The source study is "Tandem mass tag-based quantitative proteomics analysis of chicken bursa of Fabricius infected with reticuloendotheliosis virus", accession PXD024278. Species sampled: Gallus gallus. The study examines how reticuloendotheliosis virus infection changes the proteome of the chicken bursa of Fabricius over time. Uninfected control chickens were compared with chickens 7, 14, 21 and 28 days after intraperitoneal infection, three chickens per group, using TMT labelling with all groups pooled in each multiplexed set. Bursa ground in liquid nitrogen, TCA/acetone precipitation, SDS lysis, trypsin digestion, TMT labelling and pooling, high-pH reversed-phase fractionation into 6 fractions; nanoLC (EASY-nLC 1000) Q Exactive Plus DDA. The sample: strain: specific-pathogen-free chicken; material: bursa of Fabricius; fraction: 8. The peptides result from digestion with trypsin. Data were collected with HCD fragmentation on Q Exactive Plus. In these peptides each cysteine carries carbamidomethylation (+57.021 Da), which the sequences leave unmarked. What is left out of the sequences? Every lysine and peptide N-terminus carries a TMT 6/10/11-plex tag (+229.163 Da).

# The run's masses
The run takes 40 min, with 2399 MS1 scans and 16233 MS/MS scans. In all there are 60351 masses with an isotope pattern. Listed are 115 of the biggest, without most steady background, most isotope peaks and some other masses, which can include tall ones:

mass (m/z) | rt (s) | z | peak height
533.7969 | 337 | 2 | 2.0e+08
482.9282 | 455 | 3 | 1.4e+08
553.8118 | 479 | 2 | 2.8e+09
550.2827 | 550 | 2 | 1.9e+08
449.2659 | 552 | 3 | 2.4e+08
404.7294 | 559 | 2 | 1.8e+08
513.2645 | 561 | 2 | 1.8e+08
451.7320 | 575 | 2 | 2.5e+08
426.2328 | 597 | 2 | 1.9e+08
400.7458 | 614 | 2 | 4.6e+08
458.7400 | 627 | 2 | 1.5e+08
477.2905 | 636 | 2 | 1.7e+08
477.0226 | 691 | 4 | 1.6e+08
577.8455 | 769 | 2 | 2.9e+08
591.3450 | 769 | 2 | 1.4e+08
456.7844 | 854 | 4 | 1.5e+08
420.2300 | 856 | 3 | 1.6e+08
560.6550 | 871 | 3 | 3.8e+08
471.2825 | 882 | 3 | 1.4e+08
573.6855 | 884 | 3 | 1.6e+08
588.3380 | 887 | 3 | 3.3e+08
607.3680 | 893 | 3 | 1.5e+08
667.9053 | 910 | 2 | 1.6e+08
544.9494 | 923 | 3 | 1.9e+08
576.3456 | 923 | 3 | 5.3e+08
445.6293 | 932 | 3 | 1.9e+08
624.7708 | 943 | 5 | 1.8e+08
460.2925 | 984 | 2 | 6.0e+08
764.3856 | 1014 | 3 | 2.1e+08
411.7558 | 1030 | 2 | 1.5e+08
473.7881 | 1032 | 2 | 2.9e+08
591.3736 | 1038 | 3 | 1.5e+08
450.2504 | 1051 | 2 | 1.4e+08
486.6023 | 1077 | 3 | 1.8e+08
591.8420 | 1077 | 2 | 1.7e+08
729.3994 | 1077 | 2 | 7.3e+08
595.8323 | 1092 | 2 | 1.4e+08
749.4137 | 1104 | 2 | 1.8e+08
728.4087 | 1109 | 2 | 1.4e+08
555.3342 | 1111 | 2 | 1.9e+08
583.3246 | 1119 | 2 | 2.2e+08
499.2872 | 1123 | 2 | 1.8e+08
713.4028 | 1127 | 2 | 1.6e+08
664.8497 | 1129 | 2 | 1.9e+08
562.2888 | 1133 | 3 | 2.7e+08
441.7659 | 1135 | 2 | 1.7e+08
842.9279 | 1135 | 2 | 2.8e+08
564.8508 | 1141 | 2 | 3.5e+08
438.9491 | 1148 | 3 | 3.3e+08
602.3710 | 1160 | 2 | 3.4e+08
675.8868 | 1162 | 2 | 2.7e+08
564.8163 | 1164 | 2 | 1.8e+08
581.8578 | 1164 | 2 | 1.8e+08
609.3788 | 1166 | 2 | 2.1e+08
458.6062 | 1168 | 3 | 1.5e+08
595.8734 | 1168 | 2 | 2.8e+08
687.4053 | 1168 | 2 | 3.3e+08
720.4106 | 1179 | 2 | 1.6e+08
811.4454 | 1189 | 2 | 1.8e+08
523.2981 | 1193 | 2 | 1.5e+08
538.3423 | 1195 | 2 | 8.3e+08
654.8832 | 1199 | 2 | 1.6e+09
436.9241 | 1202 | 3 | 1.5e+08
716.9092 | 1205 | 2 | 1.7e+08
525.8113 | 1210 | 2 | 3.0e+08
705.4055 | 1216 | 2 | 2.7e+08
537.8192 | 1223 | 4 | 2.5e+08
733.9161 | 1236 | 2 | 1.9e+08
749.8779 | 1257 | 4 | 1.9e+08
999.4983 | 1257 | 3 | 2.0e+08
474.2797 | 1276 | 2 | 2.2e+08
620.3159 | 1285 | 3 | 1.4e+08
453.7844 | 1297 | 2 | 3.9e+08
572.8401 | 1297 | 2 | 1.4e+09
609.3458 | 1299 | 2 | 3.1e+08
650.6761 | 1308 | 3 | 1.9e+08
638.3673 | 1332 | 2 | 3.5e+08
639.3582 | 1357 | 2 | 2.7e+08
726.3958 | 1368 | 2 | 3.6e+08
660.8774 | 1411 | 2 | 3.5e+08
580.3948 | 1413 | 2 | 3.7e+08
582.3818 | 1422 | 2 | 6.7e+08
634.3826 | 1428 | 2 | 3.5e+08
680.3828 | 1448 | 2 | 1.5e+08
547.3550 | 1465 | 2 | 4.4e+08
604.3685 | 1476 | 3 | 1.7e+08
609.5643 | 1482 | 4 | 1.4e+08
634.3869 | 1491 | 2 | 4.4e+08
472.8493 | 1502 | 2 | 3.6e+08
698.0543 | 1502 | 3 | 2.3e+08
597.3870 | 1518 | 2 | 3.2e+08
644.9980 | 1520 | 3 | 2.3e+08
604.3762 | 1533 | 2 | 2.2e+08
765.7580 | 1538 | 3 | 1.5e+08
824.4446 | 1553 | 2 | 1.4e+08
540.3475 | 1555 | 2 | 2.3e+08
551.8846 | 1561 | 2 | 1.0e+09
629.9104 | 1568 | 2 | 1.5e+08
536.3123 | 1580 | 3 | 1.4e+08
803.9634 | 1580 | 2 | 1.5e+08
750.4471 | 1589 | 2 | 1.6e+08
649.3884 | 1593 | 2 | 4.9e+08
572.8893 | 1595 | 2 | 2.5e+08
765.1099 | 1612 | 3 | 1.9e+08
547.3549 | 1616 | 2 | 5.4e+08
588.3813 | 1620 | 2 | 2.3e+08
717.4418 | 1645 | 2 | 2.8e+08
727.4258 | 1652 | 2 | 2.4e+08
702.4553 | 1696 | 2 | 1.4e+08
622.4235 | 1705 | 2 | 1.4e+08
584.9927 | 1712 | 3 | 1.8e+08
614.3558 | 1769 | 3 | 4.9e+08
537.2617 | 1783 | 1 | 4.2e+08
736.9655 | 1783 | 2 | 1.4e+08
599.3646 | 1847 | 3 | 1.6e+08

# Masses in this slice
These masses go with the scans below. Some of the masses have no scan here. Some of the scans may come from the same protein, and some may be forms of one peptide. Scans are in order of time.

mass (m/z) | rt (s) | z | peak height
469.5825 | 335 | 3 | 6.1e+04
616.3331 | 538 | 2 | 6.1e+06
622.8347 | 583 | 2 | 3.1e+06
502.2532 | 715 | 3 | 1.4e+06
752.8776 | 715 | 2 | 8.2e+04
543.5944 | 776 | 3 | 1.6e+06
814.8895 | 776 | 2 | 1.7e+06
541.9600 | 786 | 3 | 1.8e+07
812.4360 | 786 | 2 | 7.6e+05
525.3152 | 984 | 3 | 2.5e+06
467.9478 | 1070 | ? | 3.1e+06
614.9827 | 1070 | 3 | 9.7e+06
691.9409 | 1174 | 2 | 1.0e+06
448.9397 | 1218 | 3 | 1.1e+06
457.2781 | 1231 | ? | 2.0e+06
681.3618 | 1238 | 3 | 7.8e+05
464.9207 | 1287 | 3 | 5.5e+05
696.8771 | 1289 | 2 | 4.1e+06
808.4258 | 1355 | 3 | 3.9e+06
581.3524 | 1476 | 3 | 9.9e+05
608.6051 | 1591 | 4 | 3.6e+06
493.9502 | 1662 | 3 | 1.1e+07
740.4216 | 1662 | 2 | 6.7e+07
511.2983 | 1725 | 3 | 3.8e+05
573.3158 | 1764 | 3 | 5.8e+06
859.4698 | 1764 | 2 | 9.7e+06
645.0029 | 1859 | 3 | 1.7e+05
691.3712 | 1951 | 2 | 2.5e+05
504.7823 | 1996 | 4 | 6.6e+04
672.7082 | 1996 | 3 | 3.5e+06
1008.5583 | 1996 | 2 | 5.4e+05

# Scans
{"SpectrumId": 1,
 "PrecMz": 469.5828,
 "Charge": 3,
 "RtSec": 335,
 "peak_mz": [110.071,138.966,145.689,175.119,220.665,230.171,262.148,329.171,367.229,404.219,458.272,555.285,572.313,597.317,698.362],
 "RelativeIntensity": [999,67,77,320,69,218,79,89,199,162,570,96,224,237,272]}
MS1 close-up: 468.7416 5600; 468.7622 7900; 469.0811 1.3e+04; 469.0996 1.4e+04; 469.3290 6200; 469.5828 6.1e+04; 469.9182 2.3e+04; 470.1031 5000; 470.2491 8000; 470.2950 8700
Possible sequences:
1. HTETHNPVSR (prob. 0.98)
From: Laminin subunit alpha-5 (LAMA5, A0A8V0ZTP1)
Ion assignments: 110.071 -> imm H; 175.119 -> y1; 230.171 -> cleaved tag; 262.148 -> y2; 367.229 -> b1; 458.272 -> y4; 555.285 -> y5-NH3; 572.313 -> y5; 597.317 -> b3; 698.362 -> b4

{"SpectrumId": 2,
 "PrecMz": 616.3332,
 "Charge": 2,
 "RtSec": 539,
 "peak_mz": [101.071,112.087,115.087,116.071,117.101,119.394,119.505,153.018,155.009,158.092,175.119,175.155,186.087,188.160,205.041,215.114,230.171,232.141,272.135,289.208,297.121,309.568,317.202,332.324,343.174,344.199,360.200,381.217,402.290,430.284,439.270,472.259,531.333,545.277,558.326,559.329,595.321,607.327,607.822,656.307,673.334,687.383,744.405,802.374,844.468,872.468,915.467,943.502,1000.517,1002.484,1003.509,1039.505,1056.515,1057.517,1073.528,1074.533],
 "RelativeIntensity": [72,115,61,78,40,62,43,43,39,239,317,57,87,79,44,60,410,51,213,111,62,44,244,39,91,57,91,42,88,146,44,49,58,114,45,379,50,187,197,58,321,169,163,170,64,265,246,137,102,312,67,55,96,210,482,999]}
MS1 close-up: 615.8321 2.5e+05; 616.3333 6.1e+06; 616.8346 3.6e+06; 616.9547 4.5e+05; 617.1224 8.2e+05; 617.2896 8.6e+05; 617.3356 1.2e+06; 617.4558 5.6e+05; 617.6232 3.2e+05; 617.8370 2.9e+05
Possible sequences:
1. SLEQGQAGGR (prob. 0.99)
From: Signal-induced proliferation-associated 1 (A0A8V0X346)
Ion assignments: 101.071 -> imm Q; 112.087 -> imm R-NH3; 158.092 -> y1-NH3; 175.119 -> y1; 186.087 -> int QG; 215.114 -> y2-NH3; 230.171 -> cleaved tag; 232.141 -> y2; 272.135 -> y3-NH3; 289.208 -> a1; 317.202 -> b1; 343.174 -> y4-NH3; 360.200 -> y4; 402.290 -> a2; 430.284 -> b2; 531.333 -> a3; 545.277 -> y6; 559.329 -> b3; 607.327 -> p-H2O²⁺; 607.822 -> p-NH3²⁺; 656.307 -> y7-NH3; 673.334 -> y7; 687.383 -> b4; 744.405 -> b5; 802.374 -> y8; 844.468 -> a6; 872.468 -> b6; 915.467 -> y9; 943.502 -> b7; 1000.517 -> b8

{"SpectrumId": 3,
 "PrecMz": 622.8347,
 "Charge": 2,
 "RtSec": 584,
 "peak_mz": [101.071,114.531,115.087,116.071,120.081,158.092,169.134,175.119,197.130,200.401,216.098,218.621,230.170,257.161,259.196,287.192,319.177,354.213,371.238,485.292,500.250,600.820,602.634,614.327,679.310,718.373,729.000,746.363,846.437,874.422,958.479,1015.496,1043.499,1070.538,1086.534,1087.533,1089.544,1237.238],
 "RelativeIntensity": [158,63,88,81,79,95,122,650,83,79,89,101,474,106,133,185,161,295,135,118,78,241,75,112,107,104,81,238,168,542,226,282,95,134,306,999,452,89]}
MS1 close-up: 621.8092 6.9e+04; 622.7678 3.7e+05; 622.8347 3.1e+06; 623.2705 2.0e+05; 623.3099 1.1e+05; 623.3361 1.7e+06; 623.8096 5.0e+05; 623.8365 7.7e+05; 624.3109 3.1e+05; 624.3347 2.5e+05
Possible sequences:
1. GPTCTQPVR (prob. 0.65)
2. none of these (prob. 0.35)
From: Laminin subunit alpha-5 (LAMA5, A0A8V0ZTP1), if the peptide is right
Ion assignments: 101.071 -> imm Q; 158.092 -> y1-NH3; 175.119 -> y1; 230.170 -> cleaved tag; 257.161 -> y2-NH3; 259.196 -> a1; 287.192 -> b1; 354.213 -> y3-NH3; 371.238 -> y3; 485.292 -> b3; 614.327 -> p-NH3²⁺; 718.373 -> a5; 746.363 -> b5; 846.437 -> a6; 874.422 -> b6; 958.479 -> y8; 1070.538 -> b8

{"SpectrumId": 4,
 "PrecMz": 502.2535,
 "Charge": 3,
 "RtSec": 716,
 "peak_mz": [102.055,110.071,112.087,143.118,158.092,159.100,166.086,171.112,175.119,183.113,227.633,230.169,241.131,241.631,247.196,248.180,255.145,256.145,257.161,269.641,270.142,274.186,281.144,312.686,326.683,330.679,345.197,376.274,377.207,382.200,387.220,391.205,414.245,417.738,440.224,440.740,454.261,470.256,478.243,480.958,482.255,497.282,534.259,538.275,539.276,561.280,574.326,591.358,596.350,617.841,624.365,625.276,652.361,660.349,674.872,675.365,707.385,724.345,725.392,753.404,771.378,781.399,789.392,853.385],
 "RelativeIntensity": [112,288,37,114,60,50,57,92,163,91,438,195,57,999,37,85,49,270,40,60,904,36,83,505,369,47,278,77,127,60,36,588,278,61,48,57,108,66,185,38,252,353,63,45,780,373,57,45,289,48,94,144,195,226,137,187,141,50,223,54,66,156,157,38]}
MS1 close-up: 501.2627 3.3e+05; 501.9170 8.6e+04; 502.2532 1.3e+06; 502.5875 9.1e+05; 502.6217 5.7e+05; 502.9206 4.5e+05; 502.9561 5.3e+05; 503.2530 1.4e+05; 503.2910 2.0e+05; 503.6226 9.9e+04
Possible sequences:
1. DHGLEVM(+15.99)GM(+15.99)VR (prob. 0.99)
From: Tudor-interacting repair regulator protein (NUDT16L1, Q9IAY5)
Ion assignments: 102.055 -> imm E; 110.071 -> imm H; 112.087 -> imm R-NH3; 143.118 -> int GL-CO; 158.092 -> y1-NH3; 171.112 -> int GL; 175.119 -> y1; 230.169 -> cleaved tag; 241.631 -> b2²⁺; 257.161 -> y2-NH3; 270.142 -> b3²⁺; 274.186 -> y2; 326.683 -> b4²⁺; 345.197 -> b1; 382.200 -> b5-H2O²⁺; 391.205 -> b5²⁺; 414.245 -> y4-CH4SO; 440.740 -> b6²⁺; 454.261 -> a2; 478.243 -> y4; 482.255 -> b2; 539.276 -> b3; 561.280 -> y5-CH4SO; 624.365 -> a4; 625.276 -> y5; 652.361 -> b4; 660.349 -> y6-CH4SO; 724.345 -> y6; 753.404 -> a5; 781.399 -> b5; 789.392 -> y7-CH4SO; 853.385 -> y7

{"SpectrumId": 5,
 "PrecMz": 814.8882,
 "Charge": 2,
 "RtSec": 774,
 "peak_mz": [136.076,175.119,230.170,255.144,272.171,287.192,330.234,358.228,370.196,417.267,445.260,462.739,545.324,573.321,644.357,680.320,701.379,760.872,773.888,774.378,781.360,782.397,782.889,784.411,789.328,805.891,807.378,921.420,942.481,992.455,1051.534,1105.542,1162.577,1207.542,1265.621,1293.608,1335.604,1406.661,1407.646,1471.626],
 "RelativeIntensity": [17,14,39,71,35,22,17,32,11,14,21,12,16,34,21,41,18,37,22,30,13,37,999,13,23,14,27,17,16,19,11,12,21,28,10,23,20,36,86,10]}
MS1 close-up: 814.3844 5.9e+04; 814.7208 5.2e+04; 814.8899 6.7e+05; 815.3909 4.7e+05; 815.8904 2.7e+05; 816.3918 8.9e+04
Possible sequences:
1. GASQAGM(+15.99)TGYGMPR (prob. 0.95)
From: Transgelin (TAGLN2, A0A8V1ALH2)
Ion assignments: 136.076 -> imm Y; 175.119 -> y1; 230.170 -> cleaved tag; 255.144 -> y2-NH3; 272.171 -> y2; 287.192 -> b1; 330.234 -> a2; 358.228 -> b2; 417.267 -> a3; 445.260 -> b3; 545.324 -> a4; 573.321 -> b4; 644.357 -> b5; 680.320 -> y6; 701.379 -> b6; 781.360 -> y7; 782.889 -> p-CH4SO²⁺; 784.411 -> b7-CH4SO; 805.891 -> p-H2O²⁺; 921.420 -> y9-CH4SO; 942.481 -> b9-CH4SO; 1105.542 -> b10-CH4SO; 1162.577 -> b11-CH4SO; 1293.608 -> b12-CH4SO

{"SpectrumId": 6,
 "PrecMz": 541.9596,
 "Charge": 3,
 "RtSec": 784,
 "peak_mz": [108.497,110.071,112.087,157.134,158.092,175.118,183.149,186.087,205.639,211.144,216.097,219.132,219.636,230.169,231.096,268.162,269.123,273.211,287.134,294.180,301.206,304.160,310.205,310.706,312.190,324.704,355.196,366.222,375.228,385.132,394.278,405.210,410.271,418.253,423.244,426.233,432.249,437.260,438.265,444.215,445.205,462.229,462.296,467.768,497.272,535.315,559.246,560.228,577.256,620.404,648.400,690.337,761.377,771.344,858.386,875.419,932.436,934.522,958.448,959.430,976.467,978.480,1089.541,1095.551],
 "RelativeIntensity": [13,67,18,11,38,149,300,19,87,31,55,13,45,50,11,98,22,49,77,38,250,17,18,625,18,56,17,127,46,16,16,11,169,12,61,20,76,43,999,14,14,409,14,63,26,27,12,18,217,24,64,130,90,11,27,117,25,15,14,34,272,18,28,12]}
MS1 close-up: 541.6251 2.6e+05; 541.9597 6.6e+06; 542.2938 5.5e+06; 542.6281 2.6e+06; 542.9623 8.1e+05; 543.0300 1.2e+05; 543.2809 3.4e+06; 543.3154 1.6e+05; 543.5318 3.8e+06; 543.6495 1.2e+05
Possible sequences:
1. AHPITNAIDGTER (prob. 0.99)
From: Laminin subunit alpha-5 (LAMA5, A0A8V0ZTP1)
Ion assignments: 110.071 -> imm H; 112.087 -> imm R-NH3; 158.092 -> y1-NH3; 175.118 -> y1; 183.149 -> int PI-CO; 186.087 -> int NA; 211.144 -> int PI; 216.097 -> int TN; 219.636 -> b2²⁺; 230.169 -> cleaved tag; 231.096 -> int TE; 268.162 -> b3²⁺; 273.211 -> a1; 287.134 -> y2-NH3; 294.180 -> int PIT-H2O; 301.206 -> b1; 304.160 -> y2; 312.190 -> int PIT; 324.704 -> b4²⁺; 366.222 -> b5-H2O²⁺; 375.228 -> b5²⁺; 405.210 -> y3; 410.271 -> a2; 423.244 -> b6-H2O²⁺; 426.233 -> int PITN; 432.249 -> b6²⁺; 438.265 -> b2; 444.215 -> y4-H2O; 445.205 -> y4-NH3; 462.229 -> y4; 467.768 -> b7²⁺; 497.272 -> int PITNA; 535.315 -> b3; 559.246 -> y5-H2O; 560.228 -> y5-NH3; 577.256 -> y5; 620.404 -> a4; 648.400 -> b4; 690.337 -> y6; 761.377 -> y7; 858.386 -> y8-NH3; 875.419 -> y8; 934.522 -> b7; 958.448 -> y9-H2O; 959.430 -> y9-NH3; 976.467 -> y9; 1089.541 -> y10

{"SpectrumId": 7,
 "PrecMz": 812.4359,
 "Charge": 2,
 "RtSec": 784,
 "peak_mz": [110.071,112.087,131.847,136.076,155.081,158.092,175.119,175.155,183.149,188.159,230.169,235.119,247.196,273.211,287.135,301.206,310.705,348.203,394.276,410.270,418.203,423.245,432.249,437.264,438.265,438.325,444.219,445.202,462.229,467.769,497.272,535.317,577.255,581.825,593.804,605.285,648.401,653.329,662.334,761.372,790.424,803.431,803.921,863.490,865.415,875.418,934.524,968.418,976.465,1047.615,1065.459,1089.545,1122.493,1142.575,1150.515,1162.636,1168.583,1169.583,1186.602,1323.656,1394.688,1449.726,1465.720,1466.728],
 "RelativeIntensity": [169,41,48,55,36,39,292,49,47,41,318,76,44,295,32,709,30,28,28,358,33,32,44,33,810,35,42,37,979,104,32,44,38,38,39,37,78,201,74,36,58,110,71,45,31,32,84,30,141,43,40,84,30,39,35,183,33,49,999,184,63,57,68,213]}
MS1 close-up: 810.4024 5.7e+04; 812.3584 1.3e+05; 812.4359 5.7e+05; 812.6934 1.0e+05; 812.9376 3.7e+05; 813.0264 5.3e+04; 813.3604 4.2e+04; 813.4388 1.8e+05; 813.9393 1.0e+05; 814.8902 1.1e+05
The same neutral mass as scan 6, at another charge and at about the same time. Recurring here: that scan's b7²⁺, y1, y4, y5, y7, y8, y9 and y10.
Possible sequences:
1. AHPITNAIDGTER (prob. 0.99)
From: Laminin subunit alpha-5 (LAMA5, A0A8V0ZTP1)
Ion assignments: 110.071 -> imm H; 112.087 -> imm R-NH3; 158.092 -> y1-NH3; 175.119 -> y1; 230.169 -> cleaved tag; 235.119 -> int HP; 273.211 -> a1; 287.135 -> y2-NH3; 301.206 -> b1; 348.203 -> int HPI; 410.270 -> a2; 423.245 -> b6-H2O²⁺; 432.249 -> b6²⁺; 438.265 -> b2; 444.219 -> y4-H2O; 445.202 -> y4-NH3; 462.229 -> y4; 467.769 -> b7²⁺; 497.272 -> int PITNA; 535.317 -> b3; 577.255 -> y5; 581.825 -> b9²⁺; 593.804 -> y11²⁺; 648.401 -> b4; 653.329 -> y12-H2O²⁺; 662.334 -> y12²⁺; 761.372 -> y7; 803.431 -> p-H2O²⁺; 803.921 -> p-NH3²⁺; 863.490 -> b6; 875.418 -> y8; 934.524 -> b7; 976.465 -> y9; 1047.615 -> b8; 1089.545 -> y10; 1162.636 -> b9; 1168.583 -> y11-H2O; 1169.583 -> y11-NH3; 1186.602 -> y11; 1323.656 -> y12

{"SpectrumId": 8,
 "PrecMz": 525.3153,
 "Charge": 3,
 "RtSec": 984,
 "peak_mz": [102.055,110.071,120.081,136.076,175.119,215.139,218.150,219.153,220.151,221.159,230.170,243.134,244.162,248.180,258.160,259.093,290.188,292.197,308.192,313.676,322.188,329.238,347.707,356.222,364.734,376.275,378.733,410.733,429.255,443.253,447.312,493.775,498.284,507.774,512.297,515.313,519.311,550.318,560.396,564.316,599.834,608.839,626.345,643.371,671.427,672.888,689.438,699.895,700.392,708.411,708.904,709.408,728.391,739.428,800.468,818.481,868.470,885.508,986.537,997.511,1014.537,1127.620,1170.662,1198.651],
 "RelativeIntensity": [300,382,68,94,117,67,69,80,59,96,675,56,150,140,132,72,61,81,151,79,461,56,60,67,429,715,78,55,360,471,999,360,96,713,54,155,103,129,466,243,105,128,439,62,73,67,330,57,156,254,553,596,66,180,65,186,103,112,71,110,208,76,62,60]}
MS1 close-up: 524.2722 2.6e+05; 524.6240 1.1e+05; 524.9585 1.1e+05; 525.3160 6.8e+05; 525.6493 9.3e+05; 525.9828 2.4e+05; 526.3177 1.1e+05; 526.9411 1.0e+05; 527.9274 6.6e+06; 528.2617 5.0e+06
Possible sequences:
1. REQIEELAK (prob. 0.99)
From: Dehydrogenase/reductase SDR family member 6 (BDH2, A0A8V0YS74)
Ion assignments: 102.055 -> imm E; 215.139 -> int IE-CO; 230.170 -> cleaved tag; 243.134 -> int IE; 258.160 -> b2²⁺; 259.093 -> int EE; 313.676 -> b3-NH3²⁺; 322.188 -> b3²⁺; 376.275 -> y1; 378.733 -> b4²⁺; 443.253 -> b5²⁺; 447.312 -> y2; 498.284 -> b2-NH3; 507.774 -> b6²⁺; 515.313 -> b2; 519.311 -> p-H2O³⁺; 560.396 -> y3; 564.316 -> b7²⁺; 599.834 -> b8²⁺; 626.345 -> b3-NH3; 643.371 -> b3; 671.427 -> y4-H2O; 689.438 -> y4; 739.428 -> b4-NH3; 800.468 -> y5-H2O; 818.481 -> y5; 868.470 -> b5-NH3; 997.511 -> b6-NH3; 1014.537 -> b6; 1127.620 -> b7; 1170.662 -> y8-H2O; 1198.651 -> b8

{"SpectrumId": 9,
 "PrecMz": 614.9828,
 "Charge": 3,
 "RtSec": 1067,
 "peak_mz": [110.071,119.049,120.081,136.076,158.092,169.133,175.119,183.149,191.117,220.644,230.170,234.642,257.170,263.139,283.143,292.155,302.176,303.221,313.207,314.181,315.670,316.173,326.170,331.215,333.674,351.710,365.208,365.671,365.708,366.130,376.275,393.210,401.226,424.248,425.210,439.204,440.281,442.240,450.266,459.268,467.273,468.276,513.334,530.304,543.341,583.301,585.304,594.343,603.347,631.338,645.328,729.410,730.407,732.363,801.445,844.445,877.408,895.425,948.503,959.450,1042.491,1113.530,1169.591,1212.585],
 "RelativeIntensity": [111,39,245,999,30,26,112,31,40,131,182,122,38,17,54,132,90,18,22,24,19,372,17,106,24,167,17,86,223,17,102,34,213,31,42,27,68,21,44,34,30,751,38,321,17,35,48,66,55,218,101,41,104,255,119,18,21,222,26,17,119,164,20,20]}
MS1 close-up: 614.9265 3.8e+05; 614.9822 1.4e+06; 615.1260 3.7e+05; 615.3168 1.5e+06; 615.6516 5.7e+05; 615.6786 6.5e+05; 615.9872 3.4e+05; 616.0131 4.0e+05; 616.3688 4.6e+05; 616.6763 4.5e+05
Possible sequences:
1. THYVAFYSDAQGVR (prob. 0.99)
From: Laminin subunit alpha-5 (LAMA5, A0A8V0ZTP1)
Ion assignments: 110.071 -> imm H; 120.081 -> imm F; 136.076 -> imm Y; 158.092 -> y1-NH3; 175.119 -> y1; 230.170 -> cleaved tag; 234.642 -> b2²⁺; 263.139 -> int YV; 303.221 -> a1; 314.181 -> y3-NH3; 316.173 -> b3²⁺; 331.215 -> b1; 365.708 -> b4²⁺; 366.130 -> int YSD; 401.226 -> b5²⁺; 440.281 -> a2; 442.240 -> y4-NH3; 450.266 -> b2-H2O; 459.268 -> y4; 468.276 -> b2; 530.304 -> y5; 603.347 -> a3; 631.338 -> b3; 645.328 -> y6; 730.407 -> b4; 732.363 -> y7; 801.445 -> b5; 877.408 -> y8-H2O; 895.425 -> y8; 1042.491 -> y9; 1113.530 -> y10

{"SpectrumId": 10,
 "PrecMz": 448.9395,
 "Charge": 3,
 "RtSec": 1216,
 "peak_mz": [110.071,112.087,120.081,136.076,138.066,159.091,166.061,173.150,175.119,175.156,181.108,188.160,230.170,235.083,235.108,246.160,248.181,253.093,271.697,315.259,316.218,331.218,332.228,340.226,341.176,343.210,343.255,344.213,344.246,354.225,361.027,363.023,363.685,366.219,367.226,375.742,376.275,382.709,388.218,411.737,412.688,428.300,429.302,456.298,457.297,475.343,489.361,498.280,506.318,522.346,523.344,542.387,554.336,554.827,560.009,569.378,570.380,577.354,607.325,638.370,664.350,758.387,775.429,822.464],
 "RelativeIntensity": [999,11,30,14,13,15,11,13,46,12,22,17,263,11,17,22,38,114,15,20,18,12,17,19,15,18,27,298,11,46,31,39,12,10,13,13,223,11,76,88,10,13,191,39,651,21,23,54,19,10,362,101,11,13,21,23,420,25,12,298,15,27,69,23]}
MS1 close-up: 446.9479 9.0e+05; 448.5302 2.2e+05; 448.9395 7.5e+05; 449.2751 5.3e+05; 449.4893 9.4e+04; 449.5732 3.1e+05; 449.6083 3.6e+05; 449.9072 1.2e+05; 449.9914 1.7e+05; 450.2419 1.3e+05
Possible sequences:
1. NLIHDFK (prob. 0.99)
From: Nesprin-2 (SYNE2, A0A8V0YVI8)
Ion assignments: 110.071 -> imm H; 120.081 -> imm F; 230.170 -> cleaved tag; 253.093 -> int HD; 316.218 -> a1; 344.213 -> b1; 354.225 -> b4²⁺; 376.275 -> y1; 388.218 -> y4²⁺; 411.737 -> b5²⁺; 429.302 -> a2; 457.297 -> b2; 506.318 -> y2-NH3; 523.344 -> y2; 542.387 -> a3; 570.380 -> b3; 638.370 -> y3; 775.429 -> y4; 822.464 -> b5

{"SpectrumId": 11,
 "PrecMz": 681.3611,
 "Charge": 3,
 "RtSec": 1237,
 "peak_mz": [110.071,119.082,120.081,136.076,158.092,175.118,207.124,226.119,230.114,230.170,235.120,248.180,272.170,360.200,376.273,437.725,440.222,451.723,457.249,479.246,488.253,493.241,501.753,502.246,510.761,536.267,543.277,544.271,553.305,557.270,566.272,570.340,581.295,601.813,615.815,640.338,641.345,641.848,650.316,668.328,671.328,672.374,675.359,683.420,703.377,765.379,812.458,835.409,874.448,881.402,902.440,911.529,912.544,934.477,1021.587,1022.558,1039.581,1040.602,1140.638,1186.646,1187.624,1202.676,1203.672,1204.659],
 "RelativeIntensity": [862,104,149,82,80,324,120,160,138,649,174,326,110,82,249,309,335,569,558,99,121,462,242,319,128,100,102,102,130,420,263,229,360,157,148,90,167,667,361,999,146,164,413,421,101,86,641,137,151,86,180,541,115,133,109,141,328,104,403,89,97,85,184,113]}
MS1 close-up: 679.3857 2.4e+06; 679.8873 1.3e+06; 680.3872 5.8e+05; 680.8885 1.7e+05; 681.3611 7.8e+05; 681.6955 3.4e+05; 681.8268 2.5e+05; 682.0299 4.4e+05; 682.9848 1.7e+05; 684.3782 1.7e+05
Possible sequences:
1. MGYSPHTQVEILPQGR (prob. 0.99)
From: Macrophage-capping protein (CAPG, A0A8V0ZG34)
Ion assignments: 110.071 -> imm H; 136.076 -> imm Y; 158.092 -> y1-NH3; 175.118 -> y1; 207.124 -> int PH-CO; 226.119 -> int PQ; 230.114 -> int TQ; 230.170 -> cleaved tag; 235.120 -> int PH; 360.200 -> y3; 440.222 -> y4-NH3; 451.723 -> b6²⁺; 457.249 -> y4; 493.241 -> b7-H2O²⁺; 502.246 -> b7²⁺; 553.305 -> a3; 557.270 -> b8-H2O²⁺; 566.272 -> b8²⁺; 570.340 -> y5; 581.295 -> b3; 615.815 -> b9²⁺; 650.316 -> b4-H2O; 668.328 -> b4; 671.328 -> b10-H2O²⁺; 675.359 -> p-H2O³⁺; 683.420 -> y6; 765.379 -> b5; 812.458 -> y7; 874.448 -> a6; 902.440 -> b6; 911.529 -> y8; 934.477 -> b15²⁺; 1021.587 -> y9-H2O; 1022.558 -> y9-NH3; 1039.581 -> y9; 1140.638 -> y10

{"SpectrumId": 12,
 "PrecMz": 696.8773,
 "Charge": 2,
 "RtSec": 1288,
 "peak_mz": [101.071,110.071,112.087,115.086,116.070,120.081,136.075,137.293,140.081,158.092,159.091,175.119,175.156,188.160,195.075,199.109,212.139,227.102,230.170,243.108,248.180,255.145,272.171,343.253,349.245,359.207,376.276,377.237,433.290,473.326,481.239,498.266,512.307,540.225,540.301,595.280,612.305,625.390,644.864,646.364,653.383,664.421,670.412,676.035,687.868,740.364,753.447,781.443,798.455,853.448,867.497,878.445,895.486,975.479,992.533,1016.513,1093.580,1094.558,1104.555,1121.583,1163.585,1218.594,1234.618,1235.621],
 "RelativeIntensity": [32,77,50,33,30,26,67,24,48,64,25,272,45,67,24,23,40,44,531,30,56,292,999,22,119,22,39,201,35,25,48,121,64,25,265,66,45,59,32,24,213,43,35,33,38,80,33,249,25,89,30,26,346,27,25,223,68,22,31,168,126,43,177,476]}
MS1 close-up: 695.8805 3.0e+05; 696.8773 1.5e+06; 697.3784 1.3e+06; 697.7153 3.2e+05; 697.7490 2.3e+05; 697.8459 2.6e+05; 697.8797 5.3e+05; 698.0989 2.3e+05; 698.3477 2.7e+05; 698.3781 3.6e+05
Possible sequences:
1. FYIQNPEPR (prob. 0.99)
From: Laminin subunit alpha-5 (LAMA5, A0A8V0ZTP1)
Ion assignments: 101.071 -> imm Q; 112.087 -> imm R-NH3; 120.081 -> imm F; 136.075 -> imm Y; 158.092 -> y1-NH3; 175.119 -> y1; 199.109 -> int PE-CO; 227.102 -> int PE; 230.170 -> cleaved tag; 243.108 -> int QN; 255.145 -> y2-NH3; 272.171 -> y2; 349.245 -> a1; 377.237 -> b1; 481.239 -> y4-NH3; 498.266 -> y4; 512.307 -> a2; 540.301 -> b2; 595.280 -> y5-NH3; 612.305 -> y5; 625.390 -> a3; 653.383 -> b3; 687.868 -> p-H2O²⁺; 740.364 -> y6; 753.447 -> a4; 781.443 -> b4; 853.448 -> y7; 895.486 -> b5; 992.533 -> b6; 1016.513 -> y8; 1093.580 -> a7; 1104.555 -> b7-NH3; 1121.583 -> b7

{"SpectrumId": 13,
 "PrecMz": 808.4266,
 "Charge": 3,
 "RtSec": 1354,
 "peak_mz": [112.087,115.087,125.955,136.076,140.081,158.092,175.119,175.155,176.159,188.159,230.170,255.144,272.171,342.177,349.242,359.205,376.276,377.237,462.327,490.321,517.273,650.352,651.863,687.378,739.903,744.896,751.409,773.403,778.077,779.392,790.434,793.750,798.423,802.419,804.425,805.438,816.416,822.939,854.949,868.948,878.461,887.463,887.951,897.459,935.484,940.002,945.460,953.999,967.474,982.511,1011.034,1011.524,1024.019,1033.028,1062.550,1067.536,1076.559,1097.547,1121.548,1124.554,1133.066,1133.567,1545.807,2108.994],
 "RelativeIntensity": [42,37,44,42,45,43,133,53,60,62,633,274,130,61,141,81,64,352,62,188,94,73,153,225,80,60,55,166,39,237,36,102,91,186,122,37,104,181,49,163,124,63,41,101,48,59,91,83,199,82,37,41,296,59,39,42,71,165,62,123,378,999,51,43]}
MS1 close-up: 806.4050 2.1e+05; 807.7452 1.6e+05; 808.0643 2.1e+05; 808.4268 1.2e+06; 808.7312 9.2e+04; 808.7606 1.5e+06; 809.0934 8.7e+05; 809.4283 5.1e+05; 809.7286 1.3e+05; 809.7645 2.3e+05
Possible sequences:
1. FICEVGGEKEEGLGTSPR (prob. 0.99)
From: Signal-induced proliferation-associated 1 (A0A8V0X346)
Ion assignments: 112.087 -> imm R-NH3; 158.092 -> y1-NH3; 175.119 -> y1; 230.170 -> cleaved tag; 255.144 -> y2-NH3; 272.171 -> y2; 342.177 -> y3-NH3; 349.242 -> a1; 359.205 -> y3; 377.237 -> b1; 462.327 -> a2; 490.321 -> b2; 517.273 -> y5; 650.352 -> b3; 651.863 -> y10²⁺; 687.378 -> y7; 739.903 -> b9²⁺; 744.896 -> y12²⁺; 773.403 -> y13²⁺; 779.392 -> b4; 802.419 -> p-H2O³⁺; 804.425 -> b10²⁺; 816.416 -> y8; 822.939 -> y14²⁺; 868.948 -> b11²⁺; 878.461 -> b5; 887.463 -> y15²⁺; 897.459 -> b12²⁺; 935.484 -> b6; 945.460 -> y9; 953.999 -> b13²⁺; 967.474 -> y16²⁺; 982.511 -> b14²⁺; 1024.019 -> y17²⁺; 1033.028 -> b15²⁺; 1067.536 -> b16-H2O²⁺; 1076.559 -> b16²⁺; 1121.548 -> b8; 1545.807 -> y13

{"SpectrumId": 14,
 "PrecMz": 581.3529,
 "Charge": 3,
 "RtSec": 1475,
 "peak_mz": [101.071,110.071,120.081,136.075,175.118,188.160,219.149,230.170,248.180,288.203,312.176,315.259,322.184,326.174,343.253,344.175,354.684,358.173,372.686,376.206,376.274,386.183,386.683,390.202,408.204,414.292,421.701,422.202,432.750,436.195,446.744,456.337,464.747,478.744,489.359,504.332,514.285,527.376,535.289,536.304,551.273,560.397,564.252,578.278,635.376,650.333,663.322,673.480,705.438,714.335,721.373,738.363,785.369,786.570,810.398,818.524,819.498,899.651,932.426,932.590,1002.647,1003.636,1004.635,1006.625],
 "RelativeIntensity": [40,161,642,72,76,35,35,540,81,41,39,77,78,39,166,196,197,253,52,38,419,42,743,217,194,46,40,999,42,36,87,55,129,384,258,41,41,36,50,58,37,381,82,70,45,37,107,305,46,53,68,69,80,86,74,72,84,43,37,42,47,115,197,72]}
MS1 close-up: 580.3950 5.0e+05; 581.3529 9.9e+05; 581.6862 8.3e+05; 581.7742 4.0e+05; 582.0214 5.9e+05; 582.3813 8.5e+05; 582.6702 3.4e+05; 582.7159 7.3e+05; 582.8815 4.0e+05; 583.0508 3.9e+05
Possible sequences:
1. SM(+15.99)GGHGALILALK (prob. 0.99)
From: S-formylglutathione hydrolase (ESD, A0A8V0XAV4)
Ion assignments: 110.071 -> imm H; 230.170 -> cleaved tag; 358.173 -> b5²⁺; 376.274 -> y1; 386.683 -> b6²⁺; 422.202 -> b7²⁺; 478.744 -> b8²⁺; 489.359 -> y2; 514.285 -> b4-CH4SO; 535.289 -> b9²⁺; 560.397 -> y3; 578.278 -> b4; 673.480 -> y4; 786.570 -> y5; 899.651 -> y6

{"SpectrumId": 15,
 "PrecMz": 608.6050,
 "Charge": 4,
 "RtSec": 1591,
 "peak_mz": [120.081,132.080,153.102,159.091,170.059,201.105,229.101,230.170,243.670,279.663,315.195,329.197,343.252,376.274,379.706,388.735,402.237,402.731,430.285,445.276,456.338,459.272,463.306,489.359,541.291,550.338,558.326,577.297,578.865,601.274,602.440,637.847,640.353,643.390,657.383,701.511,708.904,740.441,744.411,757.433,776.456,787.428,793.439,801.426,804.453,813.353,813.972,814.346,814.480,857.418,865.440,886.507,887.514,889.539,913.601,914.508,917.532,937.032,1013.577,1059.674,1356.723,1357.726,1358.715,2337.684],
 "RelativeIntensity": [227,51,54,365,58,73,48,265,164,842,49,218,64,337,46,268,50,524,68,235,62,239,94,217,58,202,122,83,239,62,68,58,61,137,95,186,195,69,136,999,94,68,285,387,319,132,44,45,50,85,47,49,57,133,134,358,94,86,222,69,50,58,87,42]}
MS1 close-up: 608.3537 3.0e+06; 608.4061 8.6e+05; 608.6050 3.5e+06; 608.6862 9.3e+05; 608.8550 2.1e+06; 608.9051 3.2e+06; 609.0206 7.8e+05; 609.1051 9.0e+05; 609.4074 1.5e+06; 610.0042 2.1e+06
Possible sequences:
1. RGDVFIPMESRPDVILK via the M+1 peak (prob. 0.99)
From: Laminin subunit alpha-5 (LAMA5, A0A8V0ZTP1)
Ion assignments: 120.081 -> imm F; 201.105 -> int PM-CO; 229.101 -> int PM; 230.170 -> cleaved tag; 279.663 -> b3²⁺; 329.197 -> b4²⁺; 376.274 -> y1; 402.731 -> b5²⁺; 459.272 -> b6²⁺; 489.359 -> y2; 541.291 -> b3-NH3; 558.326 -> b3; 577.297 -> b13³⁺; 578.865 -> y8²⁺; 601.274 -> int PMESR; 602.440 -> y3; 637.847 -> b9²⁺; 640.353 -> b4-NH3; 643.390 -> y9²⁺; 657.383 -> b4; 701.511 -> y4; 708.904 -> y10²⁺; 757.433 -> y11²⁺; 776.456 -> a5; 787.428 -> b5-NH3; 804.453 -> b5; 813.972 -> y12²⁺; 814.480 -> y12²⁺ 13C; 865.440 -> b13²⁺; 887.514 -> y13²⁺; 889.539 -> a6; 913.601 -> y6; 917.532 -> b6; 937.032 -> y14²⁺

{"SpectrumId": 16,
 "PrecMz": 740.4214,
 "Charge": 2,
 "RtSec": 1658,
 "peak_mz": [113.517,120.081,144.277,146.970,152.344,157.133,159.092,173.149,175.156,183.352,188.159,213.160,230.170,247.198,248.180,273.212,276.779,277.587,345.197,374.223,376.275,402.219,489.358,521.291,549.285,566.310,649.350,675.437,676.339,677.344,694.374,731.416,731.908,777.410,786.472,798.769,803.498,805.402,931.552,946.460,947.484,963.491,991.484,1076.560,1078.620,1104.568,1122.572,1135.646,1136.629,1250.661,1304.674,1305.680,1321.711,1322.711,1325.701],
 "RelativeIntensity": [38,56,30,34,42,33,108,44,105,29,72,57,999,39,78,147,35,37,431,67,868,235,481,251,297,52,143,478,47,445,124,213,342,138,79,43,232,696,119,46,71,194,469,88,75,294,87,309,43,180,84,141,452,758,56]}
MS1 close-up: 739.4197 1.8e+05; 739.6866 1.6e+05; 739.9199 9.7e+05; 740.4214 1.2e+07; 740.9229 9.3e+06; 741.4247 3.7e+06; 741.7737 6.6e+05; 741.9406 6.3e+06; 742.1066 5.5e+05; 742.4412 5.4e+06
Possible sequences:
1. DGFQQWLK (prob. 0.99)
From: Transgelin (TAGLN2, A0A8V1ALH2)
Ion assignments: 120.081 -> imm F; 159.092 -> imm W; 230.170 -> cleaved tag; 345.197 -> b1; 374.223 -> a2; 376.275 -> y1; 402.219 -> b2; 489.358 -> y2; 521.291 -> a3; 549.285 -> b3; 649.350 -> a4; 675.437 -> y3; 677.344 -> b4; 731.416 -> p-H2O²⁺; 731.908 -> p-NH3²⁺; 777.410 -> a5; 786.472 -> y4-NH3; 803.498 -> y4; 805.402 -> b5; 931.552 -> y5; 963.491 -> a6; 991.484 -> b6; 1078.620 -> y6; 1104.568 -> b7; 1135.646 -> y7

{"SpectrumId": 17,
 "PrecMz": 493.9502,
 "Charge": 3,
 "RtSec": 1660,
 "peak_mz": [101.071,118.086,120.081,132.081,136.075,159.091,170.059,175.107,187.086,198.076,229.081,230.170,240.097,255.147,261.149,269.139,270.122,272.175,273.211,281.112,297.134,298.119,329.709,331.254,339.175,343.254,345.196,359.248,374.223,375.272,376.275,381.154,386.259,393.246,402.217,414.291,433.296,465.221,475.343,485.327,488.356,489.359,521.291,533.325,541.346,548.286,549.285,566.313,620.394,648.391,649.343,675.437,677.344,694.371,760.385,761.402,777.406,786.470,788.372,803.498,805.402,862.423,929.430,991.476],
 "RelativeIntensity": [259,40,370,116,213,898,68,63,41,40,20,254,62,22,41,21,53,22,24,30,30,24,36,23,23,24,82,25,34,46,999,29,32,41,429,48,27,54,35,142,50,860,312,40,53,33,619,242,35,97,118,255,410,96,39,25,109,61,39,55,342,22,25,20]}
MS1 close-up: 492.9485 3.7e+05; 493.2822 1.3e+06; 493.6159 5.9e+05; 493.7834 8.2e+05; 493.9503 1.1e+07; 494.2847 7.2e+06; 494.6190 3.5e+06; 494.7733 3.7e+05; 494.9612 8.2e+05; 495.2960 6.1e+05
Same neutral mass as scan 16, at another charge and at about the same time. The peaks in common include that scan's b3, b4, b5, b6, y1, y2, y3 and y4.
Possible sequences:
1. DGFQQWLK (prob. 0.99)
From: Transgelin (TAGLN2, A0A8V1ALH2)
Ion assignments: 101.071 -> imm Q; 120.081 -> imm F; 159.091 -> imm W; 230.170 -> cleaved tag; 329.709 -> y3-NH3²⁺; 345.196 -> b1; 359.248 -> y1-NH3; 374.223 -> a2; 376.275 -> y1; 402.217 -> b2; 489.359 -> y2; 521.291 -> a3; 549.285 -> b3; 675.437 -> y3; 677.344 -> b4; 777.406 -> a5; 786.470 -> y4-NH3; 788.372 -> b5-NH3; 803.498 -> y4; 805.402 -> b5; 991.476 -> b6

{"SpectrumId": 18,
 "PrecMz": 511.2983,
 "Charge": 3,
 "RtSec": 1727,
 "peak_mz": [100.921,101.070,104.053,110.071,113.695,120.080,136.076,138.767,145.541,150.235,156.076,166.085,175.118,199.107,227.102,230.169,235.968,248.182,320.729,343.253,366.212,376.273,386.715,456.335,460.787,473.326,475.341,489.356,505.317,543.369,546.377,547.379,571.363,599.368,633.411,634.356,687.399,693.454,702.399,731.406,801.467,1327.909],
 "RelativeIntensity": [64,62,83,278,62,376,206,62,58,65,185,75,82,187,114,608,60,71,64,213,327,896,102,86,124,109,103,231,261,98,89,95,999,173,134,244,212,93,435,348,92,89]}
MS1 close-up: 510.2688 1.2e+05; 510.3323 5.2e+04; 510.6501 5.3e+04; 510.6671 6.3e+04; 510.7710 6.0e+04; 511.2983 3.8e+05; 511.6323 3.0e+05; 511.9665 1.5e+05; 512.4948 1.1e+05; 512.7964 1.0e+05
Possible sequences:
1. ILN(+0.98)MVPEEK (prob. 0.99)
From: Tudor-interacting repair regulator protein (NUDT16L1, Q9IAY5)
Ion assignments: 104.053 -> imm M; 199.107 -> int PE-CO; 227.102 -> int PE; 230.169 -> cleaved tag; 343.253 -> b1; 366.212 -> y4²⁺; 376.273 -> y1; 456.335 -> b2; 505.317 -> y2; 543.369 -> a3; 571.363 -> b3; 634.356 -> y3; 702.399 -> b4; 731.406 -> y4; 801.467 -> b5

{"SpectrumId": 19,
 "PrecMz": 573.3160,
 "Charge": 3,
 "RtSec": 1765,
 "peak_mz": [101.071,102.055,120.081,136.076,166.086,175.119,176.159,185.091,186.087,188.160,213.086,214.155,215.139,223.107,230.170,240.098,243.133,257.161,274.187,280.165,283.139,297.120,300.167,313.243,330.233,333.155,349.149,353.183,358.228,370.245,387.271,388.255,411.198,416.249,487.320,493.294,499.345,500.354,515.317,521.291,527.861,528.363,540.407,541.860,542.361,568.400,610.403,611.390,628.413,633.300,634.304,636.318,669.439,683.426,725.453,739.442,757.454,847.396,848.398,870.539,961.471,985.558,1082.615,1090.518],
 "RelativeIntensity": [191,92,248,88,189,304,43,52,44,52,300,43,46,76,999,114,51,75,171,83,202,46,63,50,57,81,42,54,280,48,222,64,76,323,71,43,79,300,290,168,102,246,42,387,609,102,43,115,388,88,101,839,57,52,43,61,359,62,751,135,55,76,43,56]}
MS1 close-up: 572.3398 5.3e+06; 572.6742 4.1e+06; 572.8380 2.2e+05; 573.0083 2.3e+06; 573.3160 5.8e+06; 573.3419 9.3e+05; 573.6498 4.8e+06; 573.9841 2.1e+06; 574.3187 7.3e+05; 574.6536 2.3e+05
Possible sequences:
1. QYDPDLEQLLVR (prob. 0.99)
From: Transgelin (TAGLN2, A0A8V1ALH2)
Ion assignments: 101.071 -> imm Q; 102.055 -> imm E; 136.076 -> imm Y; 175.119 -> y1; 185.091 -> int DP-CO; 213.086 -> int DP; 215.139 -> int LE-CO; 230.170 -> cleaved tag; 243.133 -> int LE; 257.161 -> y2-NH3; 274.187 -> y2; 330.233 -> a1; 358.228 -> b1; 370.245 -> y3-NH3; 387.271 -> y3; 500.354 -> y4; 521.291 -> b2; 611.390 -> y5-NH3; 628.413 -> y5; 636.318 -> b3; 739.442 -> y6-H2O; 757.454 -> y6; 848.398 -> b5; 870.539 -> y7; 985.558 -> y8; 1082.615 -> y9; 1090.518 -> b7

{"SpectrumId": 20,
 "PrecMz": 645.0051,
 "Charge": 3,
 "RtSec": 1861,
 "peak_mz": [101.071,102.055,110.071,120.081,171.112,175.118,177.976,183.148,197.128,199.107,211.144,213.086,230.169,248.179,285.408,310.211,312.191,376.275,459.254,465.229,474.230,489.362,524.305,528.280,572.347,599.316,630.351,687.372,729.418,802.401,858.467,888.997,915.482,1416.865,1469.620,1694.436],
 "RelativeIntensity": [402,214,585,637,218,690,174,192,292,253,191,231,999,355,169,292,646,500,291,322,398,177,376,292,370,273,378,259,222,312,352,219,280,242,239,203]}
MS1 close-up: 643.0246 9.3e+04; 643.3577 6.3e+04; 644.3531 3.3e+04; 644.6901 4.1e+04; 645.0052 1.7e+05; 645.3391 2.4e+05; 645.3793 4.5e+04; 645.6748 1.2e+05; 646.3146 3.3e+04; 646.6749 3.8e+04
Possible sequences: no confident match

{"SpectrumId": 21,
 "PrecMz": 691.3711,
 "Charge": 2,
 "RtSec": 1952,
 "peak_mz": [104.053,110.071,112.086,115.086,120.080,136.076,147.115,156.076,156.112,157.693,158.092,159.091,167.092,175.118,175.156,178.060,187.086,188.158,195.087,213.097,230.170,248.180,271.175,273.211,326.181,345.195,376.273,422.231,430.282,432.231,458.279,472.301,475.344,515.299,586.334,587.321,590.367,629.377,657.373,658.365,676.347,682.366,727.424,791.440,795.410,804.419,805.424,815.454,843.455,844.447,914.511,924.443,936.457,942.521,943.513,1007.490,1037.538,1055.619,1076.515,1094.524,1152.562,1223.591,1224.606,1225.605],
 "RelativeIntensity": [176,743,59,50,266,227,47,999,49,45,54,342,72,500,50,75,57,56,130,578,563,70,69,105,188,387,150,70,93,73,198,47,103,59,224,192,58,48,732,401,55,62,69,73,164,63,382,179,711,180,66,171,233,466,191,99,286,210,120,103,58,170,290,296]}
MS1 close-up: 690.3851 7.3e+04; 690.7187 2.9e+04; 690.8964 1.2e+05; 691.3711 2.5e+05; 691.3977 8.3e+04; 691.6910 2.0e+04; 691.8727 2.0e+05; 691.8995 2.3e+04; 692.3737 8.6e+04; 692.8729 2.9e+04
Possible sequences:
1. DLEAFMASLR (prob. 0.99)
From: Nesprin-2 (SYNE2, A0A8V0YVI8)
Ion assignments: 104.053 -> imm M; 112.086 -> imm R-NH3; 120.080 -> imm F; 158.092 -> y1-NH3; 175.118 -> y1; 230.170 -> cleaved tag; 271.175 -> y2-NH3; 345.195 -> b1; 430.282 -> a2; 458.279 -> b2; 587.321 -> b3; 658.365 -> b4; 682.366 -> p-H2O²⁺; 795.410 -> y7; 805.424 -> b5; 924.443 -> y8; 936.457 -> b6; 1007.490 -> b7; 1037.538 -> y9; 1076.515 -> b8-H2O; 1094.524 -> b8

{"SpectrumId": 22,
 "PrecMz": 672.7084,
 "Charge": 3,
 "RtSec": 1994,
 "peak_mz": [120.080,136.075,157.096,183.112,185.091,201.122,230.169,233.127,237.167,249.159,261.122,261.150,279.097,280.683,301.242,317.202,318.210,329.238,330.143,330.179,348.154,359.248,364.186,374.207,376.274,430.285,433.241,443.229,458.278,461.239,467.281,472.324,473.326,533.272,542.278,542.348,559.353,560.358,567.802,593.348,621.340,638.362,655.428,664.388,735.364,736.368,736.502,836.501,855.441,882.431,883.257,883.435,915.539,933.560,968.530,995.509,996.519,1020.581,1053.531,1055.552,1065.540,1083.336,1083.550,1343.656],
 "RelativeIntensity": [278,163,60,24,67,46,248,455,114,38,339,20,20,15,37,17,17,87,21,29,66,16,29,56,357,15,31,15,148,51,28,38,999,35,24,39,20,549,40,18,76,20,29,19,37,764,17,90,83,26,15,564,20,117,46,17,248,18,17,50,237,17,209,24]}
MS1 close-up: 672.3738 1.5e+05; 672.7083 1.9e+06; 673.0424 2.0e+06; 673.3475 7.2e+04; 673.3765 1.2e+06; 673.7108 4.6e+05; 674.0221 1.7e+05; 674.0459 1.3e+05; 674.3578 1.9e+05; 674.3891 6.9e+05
Possible sequences:
1. VEYDFLSPYLSPK (prob. 0.99)
From: Transferrin receptor protein 1 (TFRC, Q90997)
Ion assignments: 120.080 -> imm F; 136.075 -> imm Y; 157.096 -> int SP-CO; 183.112 -> int LS-H2O; 185.091 -> int SP; 201.122 -> int LS; 230.169 -> cleaved tag; 233.127 -> int PY-CO; 237.167 -> y2²⁺; 261.122 -> int PY; 279.097 -> int YD; 280.683 -> y3²⁺; 301.242 -> a1; 329.238 -> b1; 330.143 -> int SPY-H2O; 348.154 -> int SPY; 359.248 -> y1-NH3; 364.186 -> int YLS; 374.207 -> int PYL; 376.274 -> y1; 430.285 -> a2; 458.278 -> b2; 461.239 -> int LSPY; 467.281 -> y6²⁺; 473.326 -> y2; 542.348 -> y3-H2O; 560.358 -> y3; 593.348 -> a3; 621.340 -> b3; 655.428 -> y4-H2O; 736.368 -> b4; 836.501 -> y5; 855.441 -> a5; 883.435 -> b5; 915.539 -> y6-H2O; 933.560 -> y6; 968.530 -> a6; 996.519 -> b6; 1020.581 -> y7; 1055.552 -> a7; 1065.540 -> b7-H2O; 1083.550 -> b7; 1343.656 -> b9

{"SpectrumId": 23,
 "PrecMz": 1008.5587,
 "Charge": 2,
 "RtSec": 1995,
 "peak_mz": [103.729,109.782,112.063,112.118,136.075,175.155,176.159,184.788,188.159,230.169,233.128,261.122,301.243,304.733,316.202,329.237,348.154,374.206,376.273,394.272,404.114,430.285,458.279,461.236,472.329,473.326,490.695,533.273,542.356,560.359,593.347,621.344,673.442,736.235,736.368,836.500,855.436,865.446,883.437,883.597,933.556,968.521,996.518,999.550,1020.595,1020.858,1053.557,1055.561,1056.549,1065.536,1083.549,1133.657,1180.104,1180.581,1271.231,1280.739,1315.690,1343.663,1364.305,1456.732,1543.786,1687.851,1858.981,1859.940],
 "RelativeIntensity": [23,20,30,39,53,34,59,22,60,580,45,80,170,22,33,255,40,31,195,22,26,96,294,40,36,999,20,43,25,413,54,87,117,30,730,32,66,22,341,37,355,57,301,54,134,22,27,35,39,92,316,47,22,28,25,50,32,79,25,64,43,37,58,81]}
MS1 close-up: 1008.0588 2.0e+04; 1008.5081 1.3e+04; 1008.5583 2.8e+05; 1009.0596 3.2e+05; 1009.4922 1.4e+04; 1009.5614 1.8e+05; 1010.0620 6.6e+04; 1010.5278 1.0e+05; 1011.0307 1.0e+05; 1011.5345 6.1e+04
The same neutral mass as scan 22, at another charge and at about the same time. Recurring here: scan 22's b7, b9, y1, y2, y3, y5, y6 and y7.
Possible sequences:
1. VEYDFLSPYLSPK (prob. 0.99)
From: Transferrin receptor protein 1 (TFRC, Q90997)
Ion assignments: 136.075 -> imm Y; 230.169 -> cleaved tag; 233.128 -> int PY-CO; 261.122 -> int PY; 301.243 -> a1; 329.237 -> b1; 348.154 -> int SPY; 374.206 -> int PYL; 376.273 -> y1; 430.285 -> a2; 458.279 -> b2; 461.236 -> int LSPY; 473.326 -> y2; 560.359 -> y3; 593.347 -> a3; 621.344 -> b3; 673.442 -> y4; 736.368 -> b4; 836.500 -> y5; 855.436 -> a5; 883.437 -> b5; 933.556 -> y6; 968.521 -> a6; 996.518 -> b6; 999.550 -> p-H2O²⁺; 1020.595 -> y7; 1055.561 -> a7; 1065.536 -> b7-H2O; 1083.549 -> b7; 1280.739 -> y9; 1343.663 -> b9; 1543.786 -> b11

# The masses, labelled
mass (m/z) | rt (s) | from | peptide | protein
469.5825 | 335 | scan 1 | HTETHNPVSR | LAMA5
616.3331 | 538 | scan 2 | SLEQGQAGGR | Signal-induced proliferation-associated 1 (A0A8V0X346)
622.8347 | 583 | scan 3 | GPTCTQPVR (uncertain) | LAMA5, if the peptide is right
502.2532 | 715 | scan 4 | DHGLEVM(+15.99)GM(+15.99)VR | NUDT16L1
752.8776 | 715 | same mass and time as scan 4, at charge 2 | DHGLEVM(+15.99)GM(+15.99)VR | NUDT16L1
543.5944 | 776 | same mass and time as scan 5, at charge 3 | GASQAGM(+15.99)TGYGMPR | TAGLN2
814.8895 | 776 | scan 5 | GASQAGM(+15.99)TGYGMPR | TAGLN2
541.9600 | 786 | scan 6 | AHPITNAIDGTER | LAMA5
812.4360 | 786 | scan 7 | AHPITNAIDGTER | LAMA5
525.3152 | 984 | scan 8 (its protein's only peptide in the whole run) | REQIEELAK | BDH2 (rests on one peptide)
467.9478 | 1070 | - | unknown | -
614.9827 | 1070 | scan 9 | THYVAFYSDAQGVR | LAMA5
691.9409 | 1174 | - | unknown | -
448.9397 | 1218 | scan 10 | NLIHDFK | SYNE2
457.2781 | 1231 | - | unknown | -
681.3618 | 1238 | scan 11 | MGYSPHTQVEILPQGR | CAPG
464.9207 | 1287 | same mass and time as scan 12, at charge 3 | FYIQNPEPR | LAMA5
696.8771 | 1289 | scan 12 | FYIQNPEPR | LAMA5
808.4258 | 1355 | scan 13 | FICEVGGEKEEGLGTSPR | Signal-induced proliferation-associated 1 (A0A8V0X346)
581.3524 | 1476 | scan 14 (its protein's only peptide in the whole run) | SM(+15.99)GGHGALILALK | ESD (rests on one peptide)
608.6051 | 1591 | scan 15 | RGDVFIPMESRPDVILK via the M+1 peak | LAMA5
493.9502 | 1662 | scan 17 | DGFQQWLK | TAGLN2
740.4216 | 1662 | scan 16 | DGFQQWLK | TAGLN2
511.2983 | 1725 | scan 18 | ILN(+0.98)MVPEEK | NUDT16L1
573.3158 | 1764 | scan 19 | QYDPDLEQLLVR | TAGLN2
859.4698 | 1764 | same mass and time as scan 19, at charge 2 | QYDPDLEQLLVR | TAGLN2
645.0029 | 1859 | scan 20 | unknown | -
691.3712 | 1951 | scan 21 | DLEAFMASLR | SYNE2
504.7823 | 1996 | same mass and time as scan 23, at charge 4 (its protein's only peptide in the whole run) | VEYDFLSPYLSPK | TFRC (rests on one peptide)
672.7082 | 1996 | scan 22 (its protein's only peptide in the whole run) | VEYDFLSPYLSPK | TFRC (rests on one peptide)
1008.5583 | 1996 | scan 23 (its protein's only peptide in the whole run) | VEYDFLSPYLSPK | TFRC (rests on one peptide)

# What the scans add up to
- Scans 1, 6, 7, 9, 12 and 15: 5 peptides of Laminin subunit alpha-5 (LAMA5, A0A8V0ZTP1). These scans cover residues 111-123, 1714-1730, 1763-1772, 2754-2762 and 3194-3207 of its 3689 residues. Scan 3 may belong here too.
- Scans 2 and 13: 2 peptides of Signal-induced proliferation-associated 1 (A0A8V0X346). These scans cover residues 28-45 and 616-625 of its 678 residues.
- Scans 4 and 18: 2 peptides of Tudor-interacting repair regulator protein (NUDT16L1, Q9IAY5). These scans cover residues 156-166 and 201-209 of its 314 residues.
- Scans 5, 16, 17 and 19: 3 peptides of Transgelin (TAGLN2, A0A8V1ALH2). These scans cover residues 115-126, 144-151 and 277-290 of its 293 residues.
- Scans 10 and 21: 2 peptides of Nesprin-2 (SYNE2, A0A8V0YVI8). These scans cover residues 1277-1286 and 5828-5834 of its 7012 residues.